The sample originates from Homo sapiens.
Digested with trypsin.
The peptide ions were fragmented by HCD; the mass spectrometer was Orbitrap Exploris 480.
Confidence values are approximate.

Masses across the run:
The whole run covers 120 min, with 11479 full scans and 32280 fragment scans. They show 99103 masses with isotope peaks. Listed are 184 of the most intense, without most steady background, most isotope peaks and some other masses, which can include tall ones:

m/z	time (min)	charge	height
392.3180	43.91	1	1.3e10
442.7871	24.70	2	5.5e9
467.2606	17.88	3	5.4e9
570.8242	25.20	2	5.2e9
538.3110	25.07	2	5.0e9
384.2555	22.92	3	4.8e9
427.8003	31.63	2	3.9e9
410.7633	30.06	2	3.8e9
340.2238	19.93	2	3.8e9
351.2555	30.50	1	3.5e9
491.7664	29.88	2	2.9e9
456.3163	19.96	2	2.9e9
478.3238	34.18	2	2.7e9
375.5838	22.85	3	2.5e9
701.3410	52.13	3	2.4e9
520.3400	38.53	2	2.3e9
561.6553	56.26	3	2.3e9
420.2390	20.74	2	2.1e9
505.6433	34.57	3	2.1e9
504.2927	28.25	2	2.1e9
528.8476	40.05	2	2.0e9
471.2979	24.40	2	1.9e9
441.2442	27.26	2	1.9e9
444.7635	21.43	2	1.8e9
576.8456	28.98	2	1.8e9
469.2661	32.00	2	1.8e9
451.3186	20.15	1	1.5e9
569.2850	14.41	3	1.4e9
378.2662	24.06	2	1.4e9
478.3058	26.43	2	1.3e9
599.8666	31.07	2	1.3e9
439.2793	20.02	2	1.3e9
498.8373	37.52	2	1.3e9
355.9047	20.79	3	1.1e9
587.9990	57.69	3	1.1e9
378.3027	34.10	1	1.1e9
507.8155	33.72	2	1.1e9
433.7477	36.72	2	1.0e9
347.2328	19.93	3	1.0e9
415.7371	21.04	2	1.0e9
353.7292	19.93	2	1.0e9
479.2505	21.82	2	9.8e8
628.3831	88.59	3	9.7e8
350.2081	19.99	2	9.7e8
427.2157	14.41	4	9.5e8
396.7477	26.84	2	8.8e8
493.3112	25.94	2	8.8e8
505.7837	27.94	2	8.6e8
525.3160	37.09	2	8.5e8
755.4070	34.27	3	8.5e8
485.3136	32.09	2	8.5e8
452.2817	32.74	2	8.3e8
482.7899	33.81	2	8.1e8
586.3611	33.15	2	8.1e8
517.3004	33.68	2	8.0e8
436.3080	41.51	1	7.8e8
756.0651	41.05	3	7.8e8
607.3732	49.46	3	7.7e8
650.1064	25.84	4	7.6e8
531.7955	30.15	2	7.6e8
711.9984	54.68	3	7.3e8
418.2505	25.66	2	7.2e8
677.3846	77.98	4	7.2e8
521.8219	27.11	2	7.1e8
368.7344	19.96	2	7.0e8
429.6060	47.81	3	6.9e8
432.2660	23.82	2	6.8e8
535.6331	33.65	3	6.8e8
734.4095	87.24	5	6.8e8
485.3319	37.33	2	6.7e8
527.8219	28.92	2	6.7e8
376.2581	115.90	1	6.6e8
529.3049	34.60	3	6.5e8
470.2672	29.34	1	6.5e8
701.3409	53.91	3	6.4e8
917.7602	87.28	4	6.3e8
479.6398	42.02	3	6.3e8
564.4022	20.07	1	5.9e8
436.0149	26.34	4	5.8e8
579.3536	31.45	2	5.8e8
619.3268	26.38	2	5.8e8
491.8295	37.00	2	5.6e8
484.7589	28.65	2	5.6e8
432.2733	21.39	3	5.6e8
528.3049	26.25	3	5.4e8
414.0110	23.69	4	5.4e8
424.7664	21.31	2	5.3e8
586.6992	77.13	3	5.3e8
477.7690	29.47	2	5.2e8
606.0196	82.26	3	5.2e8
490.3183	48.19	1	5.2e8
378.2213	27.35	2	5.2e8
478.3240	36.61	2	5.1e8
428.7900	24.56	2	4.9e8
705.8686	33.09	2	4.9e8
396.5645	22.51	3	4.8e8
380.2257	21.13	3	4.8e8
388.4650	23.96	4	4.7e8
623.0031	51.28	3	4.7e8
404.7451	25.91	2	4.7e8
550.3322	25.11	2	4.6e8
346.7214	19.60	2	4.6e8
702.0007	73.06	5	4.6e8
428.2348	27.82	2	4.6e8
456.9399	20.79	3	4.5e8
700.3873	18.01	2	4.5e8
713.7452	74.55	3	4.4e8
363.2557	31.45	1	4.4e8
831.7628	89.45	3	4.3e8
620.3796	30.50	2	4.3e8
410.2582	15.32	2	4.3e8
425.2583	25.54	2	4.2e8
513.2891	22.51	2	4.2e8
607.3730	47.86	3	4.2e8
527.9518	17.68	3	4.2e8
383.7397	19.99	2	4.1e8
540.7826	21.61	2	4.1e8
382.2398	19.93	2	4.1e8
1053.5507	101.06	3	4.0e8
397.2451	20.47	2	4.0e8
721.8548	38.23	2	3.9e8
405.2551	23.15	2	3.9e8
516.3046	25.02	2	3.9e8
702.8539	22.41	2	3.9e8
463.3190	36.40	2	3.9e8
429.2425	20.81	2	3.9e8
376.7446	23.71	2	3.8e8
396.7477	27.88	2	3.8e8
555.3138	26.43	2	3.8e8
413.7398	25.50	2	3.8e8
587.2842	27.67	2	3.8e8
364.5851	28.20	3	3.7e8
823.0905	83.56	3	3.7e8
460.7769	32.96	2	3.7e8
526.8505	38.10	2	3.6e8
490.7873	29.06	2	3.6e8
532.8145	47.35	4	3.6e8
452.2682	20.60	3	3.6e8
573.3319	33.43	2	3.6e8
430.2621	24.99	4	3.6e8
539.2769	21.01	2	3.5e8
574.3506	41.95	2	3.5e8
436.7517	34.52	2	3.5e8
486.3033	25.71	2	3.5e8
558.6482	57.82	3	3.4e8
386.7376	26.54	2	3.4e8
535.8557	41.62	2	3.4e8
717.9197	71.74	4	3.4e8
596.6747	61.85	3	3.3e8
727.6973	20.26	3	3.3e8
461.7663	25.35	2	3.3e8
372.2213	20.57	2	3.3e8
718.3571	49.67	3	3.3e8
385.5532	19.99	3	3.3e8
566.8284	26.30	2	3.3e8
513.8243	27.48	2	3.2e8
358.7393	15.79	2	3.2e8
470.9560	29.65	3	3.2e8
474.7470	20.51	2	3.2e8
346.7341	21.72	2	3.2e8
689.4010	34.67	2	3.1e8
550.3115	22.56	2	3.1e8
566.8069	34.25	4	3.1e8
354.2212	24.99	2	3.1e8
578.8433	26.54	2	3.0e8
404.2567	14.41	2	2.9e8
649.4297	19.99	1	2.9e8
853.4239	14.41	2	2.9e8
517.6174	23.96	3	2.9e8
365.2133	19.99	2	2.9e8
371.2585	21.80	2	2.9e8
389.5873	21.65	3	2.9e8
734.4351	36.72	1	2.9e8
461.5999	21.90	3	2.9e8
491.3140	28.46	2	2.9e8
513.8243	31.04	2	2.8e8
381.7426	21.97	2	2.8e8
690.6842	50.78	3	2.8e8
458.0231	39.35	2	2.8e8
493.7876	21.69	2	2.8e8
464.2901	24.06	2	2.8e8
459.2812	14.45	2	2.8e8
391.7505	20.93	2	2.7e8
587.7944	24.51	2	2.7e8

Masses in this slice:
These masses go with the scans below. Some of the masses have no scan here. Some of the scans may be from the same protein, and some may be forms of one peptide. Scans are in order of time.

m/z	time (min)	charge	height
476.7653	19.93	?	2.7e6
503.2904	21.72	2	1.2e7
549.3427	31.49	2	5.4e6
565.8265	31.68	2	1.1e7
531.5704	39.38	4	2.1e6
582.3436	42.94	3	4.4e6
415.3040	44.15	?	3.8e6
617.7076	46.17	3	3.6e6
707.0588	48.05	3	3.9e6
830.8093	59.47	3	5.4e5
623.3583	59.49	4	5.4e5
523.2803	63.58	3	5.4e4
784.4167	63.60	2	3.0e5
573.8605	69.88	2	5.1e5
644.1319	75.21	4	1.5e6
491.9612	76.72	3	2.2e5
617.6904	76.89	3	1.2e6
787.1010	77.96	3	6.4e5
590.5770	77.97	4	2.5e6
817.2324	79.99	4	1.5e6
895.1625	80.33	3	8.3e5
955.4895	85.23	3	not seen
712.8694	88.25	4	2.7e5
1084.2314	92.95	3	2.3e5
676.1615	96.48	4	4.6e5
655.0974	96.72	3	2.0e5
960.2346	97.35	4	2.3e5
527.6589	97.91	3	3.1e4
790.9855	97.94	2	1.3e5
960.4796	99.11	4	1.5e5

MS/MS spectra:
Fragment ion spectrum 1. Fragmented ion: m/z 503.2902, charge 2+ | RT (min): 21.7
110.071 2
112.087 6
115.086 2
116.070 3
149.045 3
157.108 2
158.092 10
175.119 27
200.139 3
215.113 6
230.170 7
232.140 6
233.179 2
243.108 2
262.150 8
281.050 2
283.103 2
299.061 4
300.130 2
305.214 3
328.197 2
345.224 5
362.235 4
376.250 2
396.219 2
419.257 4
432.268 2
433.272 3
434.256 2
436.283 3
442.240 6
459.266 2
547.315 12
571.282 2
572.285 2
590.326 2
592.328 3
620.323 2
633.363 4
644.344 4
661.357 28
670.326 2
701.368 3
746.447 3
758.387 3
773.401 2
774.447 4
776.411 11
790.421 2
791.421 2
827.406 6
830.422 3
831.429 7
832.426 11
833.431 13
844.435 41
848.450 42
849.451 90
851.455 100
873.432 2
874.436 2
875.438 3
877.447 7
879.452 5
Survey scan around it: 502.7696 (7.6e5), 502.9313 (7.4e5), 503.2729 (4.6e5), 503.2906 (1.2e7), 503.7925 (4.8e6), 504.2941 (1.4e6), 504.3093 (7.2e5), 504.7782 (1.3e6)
Top candidate: (+304.21)-GGQNIGR
P(correct): 99%
Labelled peaks: 112.087 [imm. R-NH3], 157.108 [y1-H2O+], 158.092 [y1-NH3+], 175.119 [y1+], 215.113 [y2-NH3+], 232.140 [y2+], 300.130 [internal GQN], 305.214 [tag ion], 328.197 [y3-NH3+], 345.224 [y3+], 362.235 [b1+], 419.257 [b2+], 442.240 [y4-NH3+], 459.266 [y4+], 547.315 [b3+], 633.363 [a4+], 644.344 [y6+], 661.357 [b4+], 746.447 [a5+], 774.447 [b5+]

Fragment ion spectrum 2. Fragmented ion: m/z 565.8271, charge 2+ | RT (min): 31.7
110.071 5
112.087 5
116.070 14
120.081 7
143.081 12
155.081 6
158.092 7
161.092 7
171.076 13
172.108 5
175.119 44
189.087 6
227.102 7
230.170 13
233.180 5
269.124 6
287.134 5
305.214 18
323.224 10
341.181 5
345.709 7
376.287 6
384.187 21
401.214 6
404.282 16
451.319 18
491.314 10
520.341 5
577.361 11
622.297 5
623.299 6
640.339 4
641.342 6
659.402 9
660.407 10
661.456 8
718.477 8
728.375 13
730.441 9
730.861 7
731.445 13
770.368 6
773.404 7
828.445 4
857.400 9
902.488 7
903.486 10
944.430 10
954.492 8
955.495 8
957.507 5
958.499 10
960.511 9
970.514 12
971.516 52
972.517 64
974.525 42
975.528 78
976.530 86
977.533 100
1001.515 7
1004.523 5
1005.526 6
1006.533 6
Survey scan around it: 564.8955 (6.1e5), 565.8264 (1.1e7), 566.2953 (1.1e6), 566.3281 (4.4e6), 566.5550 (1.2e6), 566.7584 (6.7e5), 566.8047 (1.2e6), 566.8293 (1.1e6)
Top candidate: (+304.21)-VSPAAPER
P(correct): 90%
Labelled peaks: 112.087 [imm. R-NH3], 158.092 [y1-NH3+], 175.119 [y1+], 287.134 [y2-NH3+], 305.214 [tag ion], 376.287 [a1+], 384.187 [y3-NH3+], 401.214 [y3+], 404.282 [b1+], 491.314 [b2+], 640.339 [y6+], 659.402 [b4+], 730.441 [b5+]

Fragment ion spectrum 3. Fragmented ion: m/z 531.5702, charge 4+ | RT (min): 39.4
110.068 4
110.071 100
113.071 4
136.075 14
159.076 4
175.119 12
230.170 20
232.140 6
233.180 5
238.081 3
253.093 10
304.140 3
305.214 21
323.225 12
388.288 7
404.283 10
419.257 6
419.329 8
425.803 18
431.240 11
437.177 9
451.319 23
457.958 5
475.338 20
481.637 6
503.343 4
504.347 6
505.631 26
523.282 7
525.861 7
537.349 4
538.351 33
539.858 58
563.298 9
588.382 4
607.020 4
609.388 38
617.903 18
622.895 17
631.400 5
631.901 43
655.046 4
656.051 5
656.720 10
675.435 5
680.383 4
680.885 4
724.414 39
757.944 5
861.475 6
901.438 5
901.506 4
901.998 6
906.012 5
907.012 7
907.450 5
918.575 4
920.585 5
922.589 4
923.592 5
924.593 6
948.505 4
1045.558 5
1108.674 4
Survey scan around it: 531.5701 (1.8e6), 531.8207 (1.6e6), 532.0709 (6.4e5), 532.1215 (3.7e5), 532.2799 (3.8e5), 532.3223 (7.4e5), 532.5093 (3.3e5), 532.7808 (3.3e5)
Top candidate: (+304.21)-VK(+304.21)VE(+14.02)PSHDASK(+304.21)
P(correct): 60%
Close rivals: another sequence or form (confidence 40%)
Labelled peaks: 110.071 [imm. H], 159.076 [internal AS], 253.093 [internal HD], 305.214 [tag ion], 404.283 [b1+], 431.240 [y5++], 437.177 [internal PSHD], 451.319 [y1+], 505.631 [b8+++], 523.282 [y7++], 538.351 [y2+], 539.858 [b4++], 588.382 [b5++], 609.388 [y3+], 622.895 [b6-H2O++], 631.901 [b6++], 675.435 [internal K(+304.21)VE(+14.02)], 724.414 [y4+], 757.944 [b8++], 861.475 [y5+], 948.505 [y6+], 1045.558 [y7+]

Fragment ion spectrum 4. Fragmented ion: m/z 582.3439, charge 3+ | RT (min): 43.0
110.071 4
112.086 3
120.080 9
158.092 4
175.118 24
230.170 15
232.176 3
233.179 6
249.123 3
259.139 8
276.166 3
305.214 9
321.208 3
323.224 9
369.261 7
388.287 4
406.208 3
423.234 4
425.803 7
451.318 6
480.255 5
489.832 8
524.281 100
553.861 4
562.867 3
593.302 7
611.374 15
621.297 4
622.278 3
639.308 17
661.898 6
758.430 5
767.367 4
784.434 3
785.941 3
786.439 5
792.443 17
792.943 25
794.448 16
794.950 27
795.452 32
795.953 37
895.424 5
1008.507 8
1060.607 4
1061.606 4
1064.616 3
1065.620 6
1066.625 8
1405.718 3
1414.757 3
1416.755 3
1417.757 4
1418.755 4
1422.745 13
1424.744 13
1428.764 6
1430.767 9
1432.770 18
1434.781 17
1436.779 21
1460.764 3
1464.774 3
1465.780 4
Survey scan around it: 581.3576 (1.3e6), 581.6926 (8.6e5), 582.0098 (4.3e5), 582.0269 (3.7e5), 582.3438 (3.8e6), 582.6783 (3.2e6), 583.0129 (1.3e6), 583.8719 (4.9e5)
Top candidate: (+304.21)-K(+304.21)IQQN(+0.98)TFTR
P(correct): 99%
Labelled peaks: 112.086 [imm. R-NH3], 120.080 [imm. F], 158.092 [y1-NH3+], 175.118 [y1+], 259.139 [y2-NH3+], 276.166 [y2+], 305.214 [tag ion], 369.261 [b1++], 406.208 [y3-NH3+], 423.234 [y3+], 425.803 [b2++], 489.832 [b3++], 524.281 [y4+], 553.861 [b4++], 611.374 [b5++], 621.297 [y5-H2O+], 622.278 [y5-NH3+], 639.308 [y5+], 661.898 [b6++], 767.367 [y6+], 895.424 [y7+], 1008.507 [y8+]

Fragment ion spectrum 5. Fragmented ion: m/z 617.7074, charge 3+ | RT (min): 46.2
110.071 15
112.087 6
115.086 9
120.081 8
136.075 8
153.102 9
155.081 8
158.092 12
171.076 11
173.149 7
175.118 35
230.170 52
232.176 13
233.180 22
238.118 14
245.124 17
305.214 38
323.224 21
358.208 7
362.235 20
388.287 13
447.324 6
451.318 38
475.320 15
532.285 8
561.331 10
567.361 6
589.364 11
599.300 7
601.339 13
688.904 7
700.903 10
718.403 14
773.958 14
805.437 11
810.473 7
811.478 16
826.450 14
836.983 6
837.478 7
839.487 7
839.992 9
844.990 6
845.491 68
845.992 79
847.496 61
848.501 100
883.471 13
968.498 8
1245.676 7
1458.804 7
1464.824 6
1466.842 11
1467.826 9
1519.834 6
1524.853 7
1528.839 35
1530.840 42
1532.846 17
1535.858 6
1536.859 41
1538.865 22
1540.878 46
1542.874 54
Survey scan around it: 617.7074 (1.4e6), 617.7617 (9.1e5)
Top candidate: (+304.21)-GINESYK(+304.21)K(+304.21)
P(correct): 90%
Labelled peaks: 136.075 [imm. Y], 305.214 [tag ion], 362.235 [b1+], 447.324 [a2+], 451.318 [y1+], 475.320 [b2+], 567.361 [y4++], 589.364 [b3+], 688.904 [y6++], 700.903 [b7++], 718.403 [b4+], 805.437 [b5+], 968.498 [b6+]

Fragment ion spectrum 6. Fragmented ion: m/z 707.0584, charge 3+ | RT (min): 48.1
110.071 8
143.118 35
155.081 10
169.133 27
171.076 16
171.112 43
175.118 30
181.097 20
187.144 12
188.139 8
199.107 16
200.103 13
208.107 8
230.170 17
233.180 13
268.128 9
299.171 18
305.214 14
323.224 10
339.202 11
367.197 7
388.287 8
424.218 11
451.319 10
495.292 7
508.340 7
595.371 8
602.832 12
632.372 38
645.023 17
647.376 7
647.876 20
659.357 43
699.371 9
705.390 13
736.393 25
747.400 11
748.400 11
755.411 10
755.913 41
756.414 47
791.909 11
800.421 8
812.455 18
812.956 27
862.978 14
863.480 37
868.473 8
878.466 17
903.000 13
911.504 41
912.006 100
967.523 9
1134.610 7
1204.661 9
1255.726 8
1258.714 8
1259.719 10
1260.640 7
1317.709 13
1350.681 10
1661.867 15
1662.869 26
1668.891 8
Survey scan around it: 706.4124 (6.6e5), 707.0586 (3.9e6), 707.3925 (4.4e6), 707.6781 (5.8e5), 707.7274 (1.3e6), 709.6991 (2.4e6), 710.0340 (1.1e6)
Top candidate: VAQPTITDNK(+304.21)DGTVTVR
P(correct): 90%
Labelled peaks: 143.118 [a2+], 171.112 [b2+], 175.118 [y1+], 299.171 [b3+], 305.214 [tag ion], 632.372 [y6+], 647.376 [y9++], 747.400 [y7+], 755.411 [y11++]

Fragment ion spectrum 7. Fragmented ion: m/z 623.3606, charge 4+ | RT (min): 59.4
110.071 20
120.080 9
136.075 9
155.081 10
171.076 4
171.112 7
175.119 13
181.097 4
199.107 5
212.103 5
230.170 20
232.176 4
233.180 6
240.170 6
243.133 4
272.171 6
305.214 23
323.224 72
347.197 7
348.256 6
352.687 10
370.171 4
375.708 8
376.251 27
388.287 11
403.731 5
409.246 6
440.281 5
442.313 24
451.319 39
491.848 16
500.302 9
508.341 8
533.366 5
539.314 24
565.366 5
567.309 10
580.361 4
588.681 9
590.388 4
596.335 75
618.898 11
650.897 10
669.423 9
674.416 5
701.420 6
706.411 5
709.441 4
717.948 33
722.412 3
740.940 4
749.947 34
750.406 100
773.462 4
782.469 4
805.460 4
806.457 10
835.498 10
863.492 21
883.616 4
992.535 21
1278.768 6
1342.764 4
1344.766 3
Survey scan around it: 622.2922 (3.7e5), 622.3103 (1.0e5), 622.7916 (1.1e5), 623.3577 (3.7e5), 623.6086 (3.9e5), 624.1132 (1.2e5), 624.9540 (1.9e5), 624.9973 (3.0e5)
Top candidate: (+304.21)-AYGPGIEPTGNM(+15.99)VK(+304.21)K(+304.21)
P(correct): 99%
Labelled peaks: 136.075 [imm. Y], 155.081 [internal GP], 171.112 [internal GI], 181.097 [internal PT-H2O], 199.107 [internal PT], 212.103 [internal GPG], 243.133 [internal IE], 305.214 [tag ion], 348.256 [a1+], 370.171 [internal PTGN], 376.251 [b1+], 442.313 [y2++], 451.319 [y1+], 491.848 [y3++], 500.302 [y8+++], 533.366 [y4-CH4SO++], 539.314 [b2+], 565.366 [y4++], 596.335 [b3+], 618.898 [y6-CH4SO++], 650.897 [y6++], 669.423 [y7-CH4SO++], 701.420 [y7++], 717.948 [y8-CH4SO++], 722.412 [a5+], 740.940 [y8-H2O++], 749.947 [y8++], 750.406 [b5+], 805.460 [y9-H2O++], 835.498 [a6+], 863.492 [b6+], 883.616 [y2+], 992.535 [b7+]

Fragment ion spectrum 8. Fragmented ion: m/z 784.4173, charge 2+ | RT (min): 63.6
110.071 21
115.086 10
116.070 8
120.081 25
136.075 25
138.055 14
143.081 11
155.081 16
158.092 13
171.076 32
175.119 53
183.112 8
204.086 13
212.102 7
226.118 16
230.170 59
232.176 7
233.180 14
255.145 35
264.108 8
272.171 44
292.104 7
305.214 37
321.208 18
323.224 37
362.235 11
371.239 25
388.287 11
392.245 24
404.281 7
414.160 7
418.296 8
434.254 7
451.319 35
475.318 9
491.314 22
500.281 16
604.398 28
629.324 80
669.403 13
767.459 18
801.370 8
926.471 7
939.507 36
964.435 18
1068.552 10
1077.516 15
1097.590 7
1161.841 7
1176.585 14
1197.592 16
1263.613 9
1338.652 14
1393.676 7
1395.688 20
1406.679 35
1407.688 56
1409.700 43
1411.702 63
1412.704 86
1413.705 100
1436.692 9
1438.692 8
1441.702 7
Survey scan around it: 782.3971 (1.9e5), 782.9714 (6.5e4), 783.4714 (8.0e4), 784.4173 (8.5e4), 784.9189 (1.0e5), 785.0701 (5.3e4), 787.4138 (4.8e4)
Top candidate: (+304.21)-SVLYGDEEVPR
P(correct): 99%
Labelled peaks: 136.075 [imm. Y], 158.092 [y1-NH3+], 175.119 [y1+], 255.145 [y2-NH3+], 272.171 [y2+], 305.214 [tag ion], 371.239 [y3+], 392.245 [b1+], 491.314 [b2+], 500.281 [y4+], 604.398 [b3+], 629.324 [y5+], 767.459 [b4+], 801.370 [y7+], 939.507 [b6+], 964.435 [y8+], 1068.552 [b7+], 1077.516 [y9+], 1176.585 [y10+], 1197.592 [b8+]

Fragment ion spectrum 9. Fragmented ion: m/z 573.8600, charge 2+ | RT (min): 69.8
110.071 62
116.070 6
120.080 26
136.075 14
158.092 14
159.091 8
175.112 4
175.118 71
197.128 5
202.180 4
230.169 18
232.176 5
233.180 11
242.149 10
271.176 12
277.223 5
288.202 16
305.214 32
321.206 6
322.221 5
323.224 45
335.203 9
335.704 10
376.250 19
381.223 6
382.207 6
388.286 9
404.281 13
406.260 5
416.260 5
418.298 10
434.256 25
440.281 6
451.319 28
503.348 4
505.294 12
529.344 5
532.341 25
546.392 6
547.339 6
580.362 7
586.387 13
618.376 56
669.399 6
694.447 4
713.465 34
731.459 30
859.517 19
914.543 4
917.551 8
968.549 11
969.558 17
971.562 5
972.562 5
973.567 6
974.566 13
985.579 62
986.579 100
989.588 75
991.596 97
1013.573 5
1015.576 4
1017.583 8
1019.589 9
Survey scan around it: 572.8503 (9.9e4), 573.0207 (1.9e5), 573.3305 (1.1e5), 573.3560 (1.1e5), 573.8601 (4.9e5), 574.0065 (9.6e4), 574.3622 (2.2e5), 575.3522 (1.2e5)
Top candidate: (+304.21)-EALIQLR
P(correct): 98%
Labelled peaks: 158.092 [y1-NH3+], 175.118 [y1+], 271.176 [y2-NH3+], 288.202 [y2+], 305.214 [tag ion], 406.260 [a1+], 416.260 [y3+], 434.256 [b1+], 505.294 [b2+], 529.344 [y4+], 618.376 [b3+], 713.465 [y6+], 731.459 [b4+], 859.517 [b5+]

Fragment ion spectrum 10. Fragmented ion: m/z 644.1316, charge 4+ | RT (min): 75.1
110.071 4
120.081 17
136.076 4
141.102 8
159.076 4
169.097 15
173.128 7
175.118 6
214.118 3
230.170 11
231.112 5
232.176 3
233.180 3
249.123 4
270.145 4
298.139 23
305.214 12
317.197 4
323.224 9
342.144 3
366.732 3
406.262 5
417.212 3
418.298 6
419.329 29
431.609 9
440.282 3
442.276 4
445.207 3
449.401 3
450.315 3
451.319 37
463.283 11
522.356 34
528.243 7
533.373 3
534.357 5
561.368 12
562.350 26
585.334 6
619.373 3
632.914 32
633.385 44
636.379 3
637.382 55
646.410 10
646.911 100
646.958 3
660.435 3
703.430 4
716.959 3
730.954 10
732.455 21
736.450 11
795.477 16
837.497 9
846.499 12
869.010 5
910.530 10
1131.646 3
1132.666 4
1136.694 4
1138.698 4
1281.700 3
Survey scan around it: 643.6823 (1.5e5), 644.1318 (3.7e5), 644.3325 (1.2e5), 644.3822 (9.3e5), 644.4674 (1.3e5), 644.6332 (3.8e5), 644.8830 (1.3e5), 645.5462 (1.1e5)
Top candidate: unknown

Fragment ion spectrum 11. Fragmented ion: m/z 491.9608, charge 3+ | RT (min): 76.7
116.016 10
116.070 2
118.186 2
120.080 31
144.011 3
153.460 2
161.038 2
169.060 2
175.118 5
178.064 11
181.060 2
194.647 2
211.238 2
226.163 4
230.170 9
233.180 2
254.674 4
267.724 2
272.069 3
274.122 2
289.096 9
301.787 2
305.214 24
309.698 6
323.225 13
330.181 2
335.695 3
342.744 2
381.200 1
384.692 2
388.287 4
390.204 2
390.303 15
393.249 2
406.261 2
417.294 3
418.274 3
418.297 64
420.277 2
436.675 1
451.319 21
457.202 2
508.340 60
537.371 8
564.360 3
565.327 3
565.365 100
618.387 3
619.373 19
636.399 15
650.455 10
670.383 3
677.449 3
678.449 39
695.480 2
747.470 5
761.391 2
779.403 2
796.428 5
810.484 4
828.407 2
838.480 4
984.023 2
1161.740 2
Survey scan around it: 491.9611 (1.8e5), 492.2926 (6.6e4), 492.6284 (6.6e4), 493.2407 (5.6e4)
Top candidate: (+304.21)-IFLC(+57.02)QGK(+304.21)
P(correct): 98%
Labelled peaks: 120.080 [imm. F], 226.163 [y1++], 254.674 [y2++], 274.122 [internal LC(+57.02)], 289.096 [internal C(+57.02)Q], 305.214 [tag ion], 390.204 [y4-NH3++], 390.303 [a1+], 418.297 [b1+], 451.319 [y1+], 508.340 [y2+], 537.371 [a2+], 565.365 [b2+], 618.387 [y3-H2O+], 619.373 [y3-NH3+], 636.399 [y3+], 650.455 [a3+], 678.449 [b3+], 779.403 [y4-NH3+], 796.428 [y4+], 810.484 [a4+], 838.480 [b4+]

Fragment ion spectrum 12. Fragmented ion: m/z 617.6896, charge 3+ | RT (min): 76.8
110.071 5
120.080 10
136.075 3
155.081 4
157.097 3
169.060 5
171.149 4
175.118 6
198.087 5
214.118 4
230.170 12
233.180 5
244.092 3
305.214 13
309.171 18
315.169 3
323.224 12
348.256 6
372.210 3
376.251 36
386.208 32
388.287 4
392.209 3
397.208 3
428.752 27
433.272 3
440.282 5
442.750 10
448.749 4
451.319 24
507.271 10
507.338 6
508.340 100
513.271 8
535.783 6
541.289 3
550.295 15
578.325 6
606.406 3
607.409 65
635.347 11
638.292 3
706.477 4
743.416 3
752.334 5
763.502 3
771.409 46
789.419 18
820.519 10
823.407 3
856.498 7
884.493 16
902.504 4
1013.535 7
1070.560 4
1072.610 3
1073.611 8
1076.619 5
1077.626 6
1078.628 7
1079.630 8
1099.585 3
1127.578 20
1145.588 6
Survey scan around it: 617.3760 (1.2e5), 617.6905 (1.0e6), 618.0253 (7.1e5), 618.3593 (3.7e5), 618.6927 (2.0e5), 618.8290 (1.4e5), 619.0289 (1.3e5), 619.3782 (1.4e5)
Top candidate: (+304.21)-AW(+15.99)GPGLEGGVVGK(+304.21)
P(correct): 90%
Labelled peaks: 155.081 [internal GP], 157.097 [internal GV], 214.118 [internal GGV], 244.092 [internal EGG], 305.214 [tag ion], 348.256 [a1+], 376.251 [b1+], 397.208 [internal PGLE], 451.319 [y1+], 508.340 [y2+], 578.325 [b2+], 607.409 [y3+], 635.347 [b3+], 706.477 [y4+], 763.502 [y5+], 771.409 [b5-H2O+], 789.419 [b5+], 820.519 [y6+], 884.493 [b6-H2O+], 902.504 [b6+], 1013.535 [b7-H2O+], 1070.560 [b8-H2O+], 1127.578 [b9-H2O+], 1145.588 [b9+]

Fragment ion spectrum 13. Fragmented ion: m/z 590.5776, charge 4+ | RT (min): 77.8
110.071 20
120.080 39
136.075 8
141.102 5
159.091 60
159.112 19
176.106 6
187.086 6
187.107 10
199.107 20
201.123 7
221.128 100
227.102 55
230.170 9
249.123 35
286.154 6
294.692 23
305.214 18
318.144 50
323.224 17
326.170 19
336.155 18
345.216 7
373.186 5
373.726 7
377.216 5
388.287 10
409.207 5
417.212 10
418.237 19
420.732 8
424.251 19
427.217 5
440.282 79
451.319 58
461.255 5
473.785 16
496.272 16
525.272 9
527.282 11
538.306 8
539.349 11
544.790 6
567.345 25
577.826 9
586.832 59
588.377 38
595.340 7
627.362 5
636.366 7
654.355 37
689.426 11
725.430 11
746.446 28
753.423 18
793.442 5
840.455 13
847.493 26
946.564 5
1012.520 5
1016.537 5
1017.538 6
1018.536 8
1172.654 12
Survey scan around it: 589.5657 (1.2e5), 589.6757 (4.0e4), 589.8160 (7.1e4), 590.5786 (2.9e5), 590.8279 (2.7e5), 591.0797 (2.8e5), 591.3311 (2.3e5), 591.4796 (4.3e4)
Top candidate: (+304.21)-TFSVWYVPEVTGTHK(+304.21)
P(correct): 99%
Labelled peaks: 110.071 [imm. H], 120.080 [imm. F], 136.075 [imm. Y], 159.091 [imm. W], 294.692 [y2++], 305.214 [tag ion], 326.170 [internal VPE], 345.216 [y3++], 373.186 [internal SVW], 373.726 [y4++], 424.251 [y5++], 427.217 [internal PEVT], 451.319 [y1+], 473.785 [y6++], 538.306 [y7++], 577.826 [y8-H2O++], 586.832 [y8++], 588.377 [y2+], 627.362 [y9-H2O++], 636.366 [y9++], 689.426 [y3+], 746.446 [y4+], 847.493 [y5+], 946.564 [y6+], 1172.654 [y8+]

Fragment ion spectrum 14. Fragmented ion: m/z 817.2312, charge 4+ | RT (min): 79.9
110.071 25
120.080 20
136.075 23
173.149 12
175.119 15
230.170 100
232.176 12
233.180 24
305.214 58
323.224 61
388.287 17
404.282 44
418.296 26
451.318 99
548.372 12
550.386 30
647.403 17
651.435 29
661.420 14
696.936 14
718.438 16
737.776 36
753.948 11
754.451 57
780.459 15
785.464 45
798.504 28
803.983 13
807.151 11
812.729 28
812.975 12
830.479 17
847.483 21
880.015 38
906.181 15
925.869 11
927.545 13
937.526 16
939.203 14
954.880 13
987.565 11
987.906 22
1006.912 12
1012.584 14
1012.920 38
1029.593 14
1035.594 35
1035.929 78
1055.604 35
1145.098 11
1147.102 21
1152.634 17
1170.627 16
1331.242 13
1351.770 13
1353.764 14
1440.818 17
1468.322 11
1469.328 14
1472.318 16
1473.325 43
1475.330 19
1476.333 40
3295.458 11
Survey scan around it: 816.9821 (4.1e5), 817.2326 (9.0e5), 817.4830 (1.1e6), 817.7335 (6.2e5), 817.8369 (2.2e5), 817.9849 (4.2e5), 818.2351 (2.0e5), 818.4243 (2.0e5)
Top candidate: (+304.21)-VSGLGE(+14.02)K(+304.21)VDVGK(+304.21)DQEFTVK(+304.21)
P(correct): 85%
Close rivals: another sequence or form (confidence 15%)
Labelled peaks: 120.080 [imm. F], 305.214 [tag ion], 404.282 [b1+], 451.318 [y1+], 550.386 [y2+], 647.403 [b7++], 651.435 [y3+], 661.420 [b4+], 696.936 [b8++], 718.438 [b5+], 737.776 [b13+++], 754.451 [b9++], 780.459 [b14+++], 798.504 [y4+], 803.983 [b10++], 812.729 [parent-H2O++++], 812.975 [parent-NH3++++], 830.479 [y9++], 880.015 [y10++], 906.181 [b17+++], 925.869 [y17+++], 927.545 [y5+], 937.526 [y11++], 939.203 [b18+++], 954.880 [y18+++], 1055.604 [y6+], 1170.627 [y7+]

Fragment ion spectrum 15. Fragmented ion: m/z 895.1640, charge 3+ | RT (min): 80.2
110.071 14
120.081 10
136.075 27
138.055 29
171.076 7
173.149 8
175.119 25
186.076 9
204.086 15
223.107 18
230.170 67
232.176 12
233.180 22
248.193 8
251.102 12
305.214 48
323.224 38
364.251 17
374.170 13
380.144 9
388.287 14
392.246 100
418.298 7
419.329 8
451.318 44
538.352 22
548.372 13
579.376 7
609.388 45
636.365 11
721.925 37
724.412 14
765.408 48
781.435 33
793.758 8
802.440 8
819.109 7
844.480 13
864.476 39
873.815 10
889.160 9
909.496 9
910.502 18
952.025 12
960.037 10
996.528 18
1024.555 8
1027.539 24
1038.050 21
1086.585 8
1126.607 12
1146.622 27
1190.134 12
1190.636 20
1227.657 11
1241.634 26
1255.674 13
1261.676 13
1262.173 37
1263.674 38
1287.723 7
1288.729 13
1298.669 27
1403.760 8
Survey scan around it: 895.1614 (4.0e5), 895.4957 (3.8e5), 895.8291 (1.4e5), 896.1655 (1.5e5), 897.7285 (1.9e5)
Top candidate: unknown

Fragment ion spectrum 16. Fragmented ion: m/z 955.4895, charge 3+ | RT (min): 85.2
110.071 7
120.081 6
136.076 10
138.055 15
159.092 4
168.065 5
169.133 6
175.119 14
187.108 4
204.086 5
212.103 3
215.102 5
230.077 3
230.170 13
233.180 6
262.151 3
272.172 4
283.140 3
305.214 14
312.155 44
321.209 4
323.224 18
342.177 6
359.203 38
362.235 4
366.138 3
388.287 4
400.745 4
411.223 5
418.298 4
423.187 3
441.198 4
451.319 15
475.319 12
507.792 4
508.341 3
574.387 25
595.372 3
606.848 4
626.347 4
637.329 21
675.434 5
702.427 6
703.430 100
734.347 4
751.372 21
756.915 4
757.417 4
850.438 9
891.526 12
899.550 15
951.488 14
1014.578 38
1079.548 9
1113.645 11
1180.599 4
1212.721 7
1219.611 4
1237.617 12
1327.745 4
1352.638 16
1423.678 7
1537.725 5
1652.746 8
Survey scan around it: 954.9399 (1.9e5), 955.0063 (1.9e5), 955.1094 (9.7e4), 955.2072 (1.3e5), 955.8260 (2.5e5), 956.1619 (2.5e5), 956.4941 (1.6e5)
Top candidate: none found

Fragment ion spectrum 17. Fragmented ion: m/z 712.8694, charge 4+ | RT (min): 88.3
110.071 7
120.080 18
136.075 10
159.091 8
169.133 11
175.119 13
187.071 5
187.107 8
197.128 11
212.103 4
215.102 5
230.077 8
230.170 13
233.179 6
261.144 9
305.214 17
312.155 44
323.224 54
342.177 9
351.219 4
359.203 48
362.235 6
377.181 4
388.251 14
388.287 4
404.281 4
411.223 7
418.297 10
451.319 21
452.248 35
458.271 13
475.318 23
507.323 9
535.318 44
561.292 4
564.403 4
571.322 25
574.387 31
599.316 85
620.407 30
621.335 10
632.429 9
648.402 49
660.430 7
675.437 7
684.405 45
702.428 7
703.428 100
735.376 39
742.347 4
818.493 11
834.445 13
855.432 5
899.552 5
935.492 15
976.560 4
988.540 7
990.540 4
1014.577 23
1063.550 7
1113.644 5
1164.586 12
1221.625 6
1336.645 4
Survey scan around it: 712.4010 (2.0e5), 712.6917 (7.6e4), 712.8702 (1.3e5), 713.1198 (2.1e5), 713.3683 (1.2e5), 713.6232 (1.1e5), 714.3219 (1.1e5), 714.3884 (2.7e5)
Top candidate: (+304.21)-GLVEPVDVVDNADGTQTVNYVPSR
P(correct): 99%
Labelled peaks: 136.075 [imm. Y], 175.119 [y1+], 305.214 [tag ion], 312.155 [internal PVD], 342.177 [y3-NH3+], 359.203 [y3+], 362.235 [b1+], 377.181 [internal VNY], 411.223 [internal PVDV], 458.271 [y4+], 475.318 [b2+], 574.387 [b3+], 621.335 [y5+], 675.437 [a4+], 703.428 [b4+], 735.376 [y6+], 834.445 [y7+], 899.552 [b6+], 935.492 [y8+], 1014.577 [b7+], 1063.550 [y9+], 1113.644 [b8+], 1221.625 [y11+], 1336.645 [y12+]

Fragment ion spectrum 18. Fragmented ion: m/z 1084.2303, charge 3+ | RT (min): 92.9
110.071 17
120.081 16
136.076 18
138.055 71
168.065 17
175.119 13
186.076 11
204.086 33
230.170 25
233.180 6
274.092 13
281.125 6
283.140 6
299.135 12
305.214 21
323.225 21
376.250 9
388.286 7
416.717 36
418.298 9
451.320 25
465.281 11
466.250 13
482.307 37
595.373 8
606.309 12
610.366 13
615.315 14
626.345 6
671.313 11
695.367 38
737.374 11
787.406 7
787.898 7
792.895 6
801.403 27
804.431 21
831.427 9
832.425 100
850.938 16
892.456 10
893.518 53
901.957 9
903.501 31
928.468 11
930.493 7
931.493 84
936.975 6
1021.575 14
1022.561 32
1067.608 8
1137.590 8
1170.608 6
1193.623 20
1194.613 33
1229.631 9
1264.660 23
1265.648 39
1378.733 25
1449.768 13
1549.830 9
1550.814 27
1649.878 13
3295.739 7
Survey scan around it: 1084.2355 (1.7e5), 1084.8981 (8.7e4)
Top candidate: (+304.21)-FGGEHVPNSPFQVTALAGDQ(+0.98)PSVQPPLR
P(correct): 98%
Labelled peaks: 110.071 [imm. H], 120.081 [imm. F], 175.119 [y1+], 281.125 [internal PNS-H2O], 299.135 [internal PNS], 305.214 [tag ion], 416.717 [b5++], 465.281 [y4-NH3+], 466.250 [b6++], 482.307 [y4+], 606.309 [b9-H2O++], 610.366 [y5+], 615.315 [b9++], 671.313 [internal PNSPFQ], 695.367 [b4+], 737.374 [b11++], 792.895 [b12-NH3++], 801.403 [b12++], 804.431 [a5+], 832.425 [b5+], 850.938 [b13++], 892.456 [b14-H2O++], 893.518 [y8+], 903.501 [a6+], 928.468 [b15-NH3++], 931.493 [b6+], 936.975 [b15++], 1022.561 [y9+], 1137.590 [y10+], 1194.613 [y11+], 1229.631 [b9+], 1265.648 [y12+], 1378.733 [y13+], 1449.768 [y14+], 1550.814 [y15+], 1649.878 [y16+]

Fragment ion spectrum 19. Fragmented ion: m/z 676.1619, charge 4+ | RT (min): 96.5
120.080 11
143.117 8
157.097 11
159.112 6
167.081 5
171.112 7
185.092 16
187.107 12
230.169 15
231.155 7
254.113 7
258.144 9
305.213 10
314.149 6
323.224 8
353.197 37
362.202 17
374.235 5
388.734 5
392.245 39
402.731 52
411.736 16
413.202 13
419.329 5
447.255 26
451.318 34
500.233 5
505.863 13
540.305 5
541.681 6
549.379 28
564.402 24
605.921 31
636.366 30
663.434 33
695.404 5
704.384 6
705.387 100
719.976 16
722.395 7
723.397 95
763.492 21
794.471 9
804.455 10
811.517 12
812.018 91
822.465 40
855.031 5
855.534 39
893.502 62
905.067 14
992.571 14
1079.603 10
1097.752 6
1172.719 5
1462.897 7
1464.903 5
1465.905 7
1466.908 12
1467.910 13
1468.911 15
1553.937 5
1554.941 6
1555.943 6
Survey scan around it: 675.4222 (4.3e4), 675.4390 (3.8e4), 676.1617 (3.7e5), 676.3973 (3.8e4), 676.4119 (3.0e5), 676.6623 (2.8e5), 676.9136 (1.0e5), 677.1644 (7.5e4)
Top candidate: no confident match

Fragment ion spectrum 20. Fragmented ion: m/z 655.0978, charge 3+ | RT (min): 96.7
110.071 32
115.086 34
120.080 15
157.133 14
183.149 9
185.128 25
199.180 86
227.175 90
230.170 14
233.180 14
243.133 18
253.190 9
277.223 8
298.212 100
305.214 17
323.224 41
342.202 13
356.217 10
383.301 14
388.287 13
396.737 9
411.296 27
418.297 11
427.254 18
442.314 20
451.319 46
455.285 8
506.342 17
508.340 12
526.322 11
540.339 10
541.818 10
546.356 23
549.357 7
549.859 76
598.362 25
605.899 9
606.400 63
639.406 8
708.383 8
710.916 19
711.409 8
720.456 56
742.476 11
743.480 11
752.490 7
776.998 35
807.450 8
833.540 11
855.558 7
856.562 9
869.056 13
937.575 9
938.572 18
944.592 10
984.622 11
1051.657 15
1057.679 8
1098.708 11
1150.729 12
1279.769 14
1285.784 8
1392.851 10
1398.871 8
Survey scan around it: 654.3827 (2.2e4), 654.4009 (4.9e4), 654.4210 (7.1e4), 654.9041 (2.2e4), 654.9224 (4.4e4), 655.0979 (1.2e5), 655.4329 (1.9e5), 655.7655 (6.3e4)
Top candidate: LIALLEVLSQK(+304.21)K(+304.21)
P(correct): 99%
Labelled peaks: 157.133 [internal IA-CO], 185.128 [internal IA], 199.180 [a2+], 227.175 [b2+], 243.133 [internal LE], 298.212 [b3+], 305.214 [tag ion], 342.202 [internal LEV], 356.217 [internal LLE], 383.301 [a4+], 411.296 [b4+], 427.254 [internal ALLE], 442.314 [y2++], 451.319 [y1+], 455.285 [internal LLEV], 506.342 [y3++], 549.859 [y4++], 606.400 [y5++], 720.456 [y7++], 752.490 [b7+], 776.998 [y8++], 833.540 [y9++], 869.056 [y10++], 1098.708 [y4+]

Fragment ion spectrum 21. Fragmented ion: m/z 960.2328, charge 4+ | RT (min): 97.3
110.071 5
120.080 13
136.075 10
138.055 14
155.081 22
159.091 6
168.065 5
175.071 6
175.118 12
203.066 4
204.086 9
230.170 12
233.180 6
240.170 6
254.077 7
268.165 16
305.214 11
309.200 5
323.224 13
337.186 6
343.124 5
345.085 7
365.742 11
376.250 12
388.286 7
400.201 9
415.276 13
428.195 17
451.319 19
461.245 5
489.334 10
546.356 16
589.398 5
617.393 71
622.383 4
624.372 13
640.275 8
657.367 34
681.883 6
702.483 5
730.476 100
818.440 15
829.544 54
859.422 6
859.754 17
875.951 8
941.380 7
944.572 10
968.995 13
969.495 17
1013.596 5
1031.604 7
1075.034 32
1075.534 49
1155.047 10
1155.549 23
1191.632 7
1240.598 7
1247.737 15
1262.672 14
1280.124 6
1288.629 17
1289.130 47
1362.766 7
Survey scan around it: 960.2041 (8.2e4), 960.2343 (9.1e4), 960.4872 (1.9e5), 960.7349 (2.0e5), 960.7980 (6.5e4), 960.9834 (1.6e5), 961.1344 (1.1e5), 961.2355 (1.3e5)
Top candidate: (+304.21)-ALGALVDSC(+57.02)APGLC(+57.02)PDWDSWDASK(+304.21)PVTNAR
P(correct): 99%
Labelled peaks: 155.081 [internal PG], 159.091 [imm. W], 175.071 [internal DS-CO], 175.118 [y1+], 203.066 [internal DS], 268.165 [internal PGL], 305.214 [tag ion], 376.250 [b1+], 428.195 [internal PGLC(+57.02)], 461.245 [y4+], 489.334 [b2+], 546.356 [b3+], 589.398 [a4+], 617.393 [b4+], 624.372 [y9++], 640.275 [internal PGLC(+57.02)PD], 657.367 [y6+], 681.883 [y10++], 702.483 [a5+], 730.476 [b5+], 818.440 [y12++], 829.544 [b6+], 859.422 [y20+++], 875.951 [y13++], 944.572 [b7+], 968.995 [y14++], 969.495 [y14++ isotope], 1013.596 [b8-H2O+], 1031.604 [b8+], 1075.034 [y16++], 1075.534 [y16++ isotope], 1155.047 [y17++], 1155.549 [y17++ isotope], 1191.632 [b9+], 1247.737 [y9+], 1262.672 [b10+], 1280.124 [y20-NH3++], 1288.629 [y20++], 1289.130 [y20++ isotope], 1362.766 [y10+]

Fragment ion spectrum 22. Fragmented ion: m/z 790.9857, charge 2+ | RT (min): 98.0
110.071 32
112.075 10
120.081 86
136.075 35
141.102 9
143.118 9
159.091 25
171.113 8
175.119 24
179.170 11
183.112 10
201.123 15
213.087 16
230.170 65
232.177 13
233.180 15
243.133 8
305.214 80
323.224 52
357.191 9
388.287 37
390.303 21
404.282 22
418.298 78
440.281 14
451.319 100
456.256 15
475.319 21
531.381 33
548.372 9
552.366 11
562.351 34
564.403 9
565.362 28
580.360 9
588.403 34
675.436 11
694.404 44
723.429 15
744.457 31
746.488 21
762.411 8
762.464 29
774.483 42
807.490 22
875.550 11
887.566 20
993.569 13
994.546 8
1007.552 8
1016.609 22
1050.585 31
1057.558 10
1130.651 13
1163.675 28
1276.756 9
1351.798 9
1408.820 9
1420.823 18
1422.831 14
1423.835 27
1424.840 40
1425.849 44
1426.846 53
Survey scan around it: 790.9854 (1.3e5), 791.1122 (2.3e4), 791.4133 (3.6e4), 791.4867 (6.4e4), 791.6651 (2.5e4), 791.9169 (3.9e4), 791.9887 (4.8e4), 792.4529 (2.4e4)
Top candidate: (+304.21)-LLGWIQ(+0.98)NK(+304.21)
P(correct): 99%
Labelled peaks: 159.091 [imm. W], 305.214 [tag ion], 357.191 [internal LGW], 390.303 [a1+], 418.298 [b1+], 451.319 [y1+], 531.381 [b2+], 565.362 [y2+], 588.403 [b3+], 694.404 [y3+], 746.488 [a4+], 774.483 [b4+], 807.490 [y4+], 887.566 [b5+], 993.569 [y5+], 1016.609 [b6+], 1050.585 [y6+], 1130.651 [b7+], 1163.675 [y7+]

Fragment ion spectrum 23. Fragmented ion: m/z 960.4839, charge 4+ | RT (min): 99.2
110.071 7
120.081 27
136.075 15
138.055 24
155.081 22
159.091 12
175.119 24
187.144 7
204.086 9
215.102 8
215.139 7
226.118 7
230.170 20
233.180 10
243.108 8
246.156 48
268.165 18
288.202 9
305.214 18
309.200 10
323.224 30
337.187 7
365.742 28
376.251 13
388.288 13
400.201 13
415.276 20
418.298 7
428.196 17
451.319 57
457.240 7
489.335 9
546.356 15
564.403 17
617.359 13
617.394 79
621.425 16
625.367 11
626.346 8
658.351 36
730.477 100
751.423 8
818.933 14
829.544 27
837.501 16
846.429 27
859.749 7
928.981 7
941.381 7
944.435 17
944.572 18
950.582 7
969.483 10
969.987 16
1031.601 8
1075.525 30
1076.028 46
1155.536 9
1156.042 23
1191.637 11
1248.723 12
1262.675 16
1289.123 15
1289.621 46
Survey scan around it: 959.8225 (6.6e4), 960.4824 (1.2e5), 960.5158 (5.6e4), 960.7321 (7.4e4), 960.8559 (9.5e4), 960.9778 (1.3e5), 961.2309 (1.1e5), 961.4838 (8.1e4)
Compared with scan 21, the neutral mass is about 1.00 Da heavier. Recurring here: that scan's b4+, b5+, b6+, b7+, b8+, b9+, b10+ and y1+. Shifted by that mass, divided by the ion's charge: scan 21's y9+ to 1248.723, y12++ to 818.933, y14++ to 969.483, y16++ to 1075.525, y17++ to 1155.536.
Top candidate: (+304.21)-ALGALVDSC(+57.02)APGLC(+57.02)PDWDSWDASK(+304.21)PVTN(+0.98)AR
P(correct): 90%
Labelled peaks: 155.081 [internal PG], 159.091 [imm. W], 175.119 [y1+], 215.102 [internal VD], 226.118 [internal APG], 246.156 [y2+], 268.165 [internal PGL], 305.214 [tag ion], 376.251 [b1+], 428.196 [internal PGLC(+57.02)], 489.335 [b2+], 546.356 [b3+], 617.394 [b4+], 658.351 [y6+], 730.477 [b5+], 818.933 [y12++], 829.544 [b6+], 859.749 [y20+++], 944.572 [b7+], 969.483 [y14++], 969.987 [y14++ isotope], 1031.601 [b8+], 1075.525 [y16++], 1076.028 [y16++ isotope], 1155.536 [y17++], 1156.042 [y17++ isotope], 1191.637 [b9+], 1248.723 [y9+], 1262.675 [b10+], 1289.123 [y20++]

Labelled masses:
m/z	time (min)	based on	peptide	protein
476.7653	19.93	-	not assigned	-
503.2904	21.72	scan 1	(+304.21)-GGQNIGR	FLNA
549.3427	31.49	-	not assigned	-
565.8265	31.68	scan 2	(+304.21)-VSPAAPER	MCAM
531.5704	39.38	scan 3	(+304.21)-VK(+304.21)VE(+14.02)PSHDASK(+304.21) (uncertain)	FLNA, if the peptide is right
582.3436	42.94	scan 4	(+304.21)-K(+304.21)IQQN(+0.98)TFTR	FLNA (or a close relative)
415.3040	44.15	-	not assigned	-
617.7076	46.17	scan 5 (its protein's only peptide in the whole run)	(+304.21)-GINESYK(+304.21)K(+304.21)	PPT1 (rests on one peptide)
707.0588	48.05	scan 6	VAQPTITDNK(+304.21)DGTVTVR	FLNA
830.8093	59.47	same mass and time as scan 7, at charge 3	(+304.21)-AYGPGIEPTGNM(+15.99)VK(+304.21)K(+304.21)	FLNA
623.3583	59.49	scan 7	(+304.21)-AYGPGIEPTGNM(+15.99)VK(+304.21)K(+304.21)	FLNA
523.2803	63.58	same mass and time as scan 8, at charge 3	(+304.21)-SVLYGDEEVPR	FLNA
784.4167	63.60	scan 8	(+304.21)-SVLYGDEEVPR	FLNA
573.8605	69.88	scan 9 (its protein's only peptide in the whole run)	(+304.21)-EALIQLR	ZKSCAN8 (or a close relative) (rests on one peptide)
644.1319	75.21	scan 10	not assigned	-
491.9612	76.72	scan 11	(+304.21)-IFLC(+57.02)QGK(+304.21)	MCAM
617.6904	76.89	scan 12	(+304.21)-AW(+15.99)GPGLEGGVVGK(+304.21)	FLNA
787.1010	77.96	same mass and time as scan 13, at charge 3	(+304.21)-TFSVWYVPEVTGTHK(+304.21)	FLNA
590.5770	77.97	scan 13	(+304.21)-TFSVWYVPEVTGTHK(+304.21)	FLNA
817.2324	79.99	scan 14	(+304.21)-VSGLGE(+14.02)K(+304.21)VDVGK(+304.21)DQEFTVK(+304.21)	FLNA
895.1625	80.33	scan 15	not assigned	-
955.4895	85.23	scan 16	not assigned	-
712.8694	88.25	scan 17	(+304.21)-GLVEPVDVVDNADGTQTVNYVPSR	FLNA
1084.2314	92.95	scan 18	(+304.21)-FGGEHVPNSPFQVTALAGDQ(+0.98)PSVQPPLR	FLNA
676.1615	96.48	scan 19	not assigned	-
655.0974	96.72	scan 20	LIALLEVLSQK(+304.21)K(+304.21)	FLNA
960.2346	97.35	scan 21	(+304.21)-ALGALVDSC(+57.02)APGLC(+57.02)PDWDSWDASK(+304.21)PVTNAR	FLNA
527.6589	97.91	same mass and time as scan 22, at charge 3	(+304.21)-LLGWIQ(+0.98)NK(+304.21)	FLNA (or a close relative)
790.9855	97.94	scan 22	(+304.21)-LLGWIQ(+0.98)NK(+304.21)	FLNA (or a close relative)
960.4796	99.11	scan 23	(+304.21)-ALGALVDSC(+57.02)APGLC(+57.02)PDWDSWDASK(+304.21)PVTN(+0.98)AR	FLNA

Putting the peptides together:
- Scans 1, 4, 6, 7, 8, 12, 13, 14, 17, 18, 20, 21, 22 and 23: 13 peptides of Filamin-A (FLNA, P21333). These scans cover residues 43-51, 77-88, 172-179, 197-226, 286-300, 341-355, 557-563, 581-593, 976-994, 1492-1515, 1522-1532, 1726-1753 and 1815-1831 of its 2647 residues. 2 of the peptides could also come from a close relative. Scan 3 may belong here too.
- Scans 2 and 11: 2 peptides of Cell surface glycoprotein MUC18 (MCAM, P43121). These scans cover residues 113-119 and 348-355 of its 646 residues.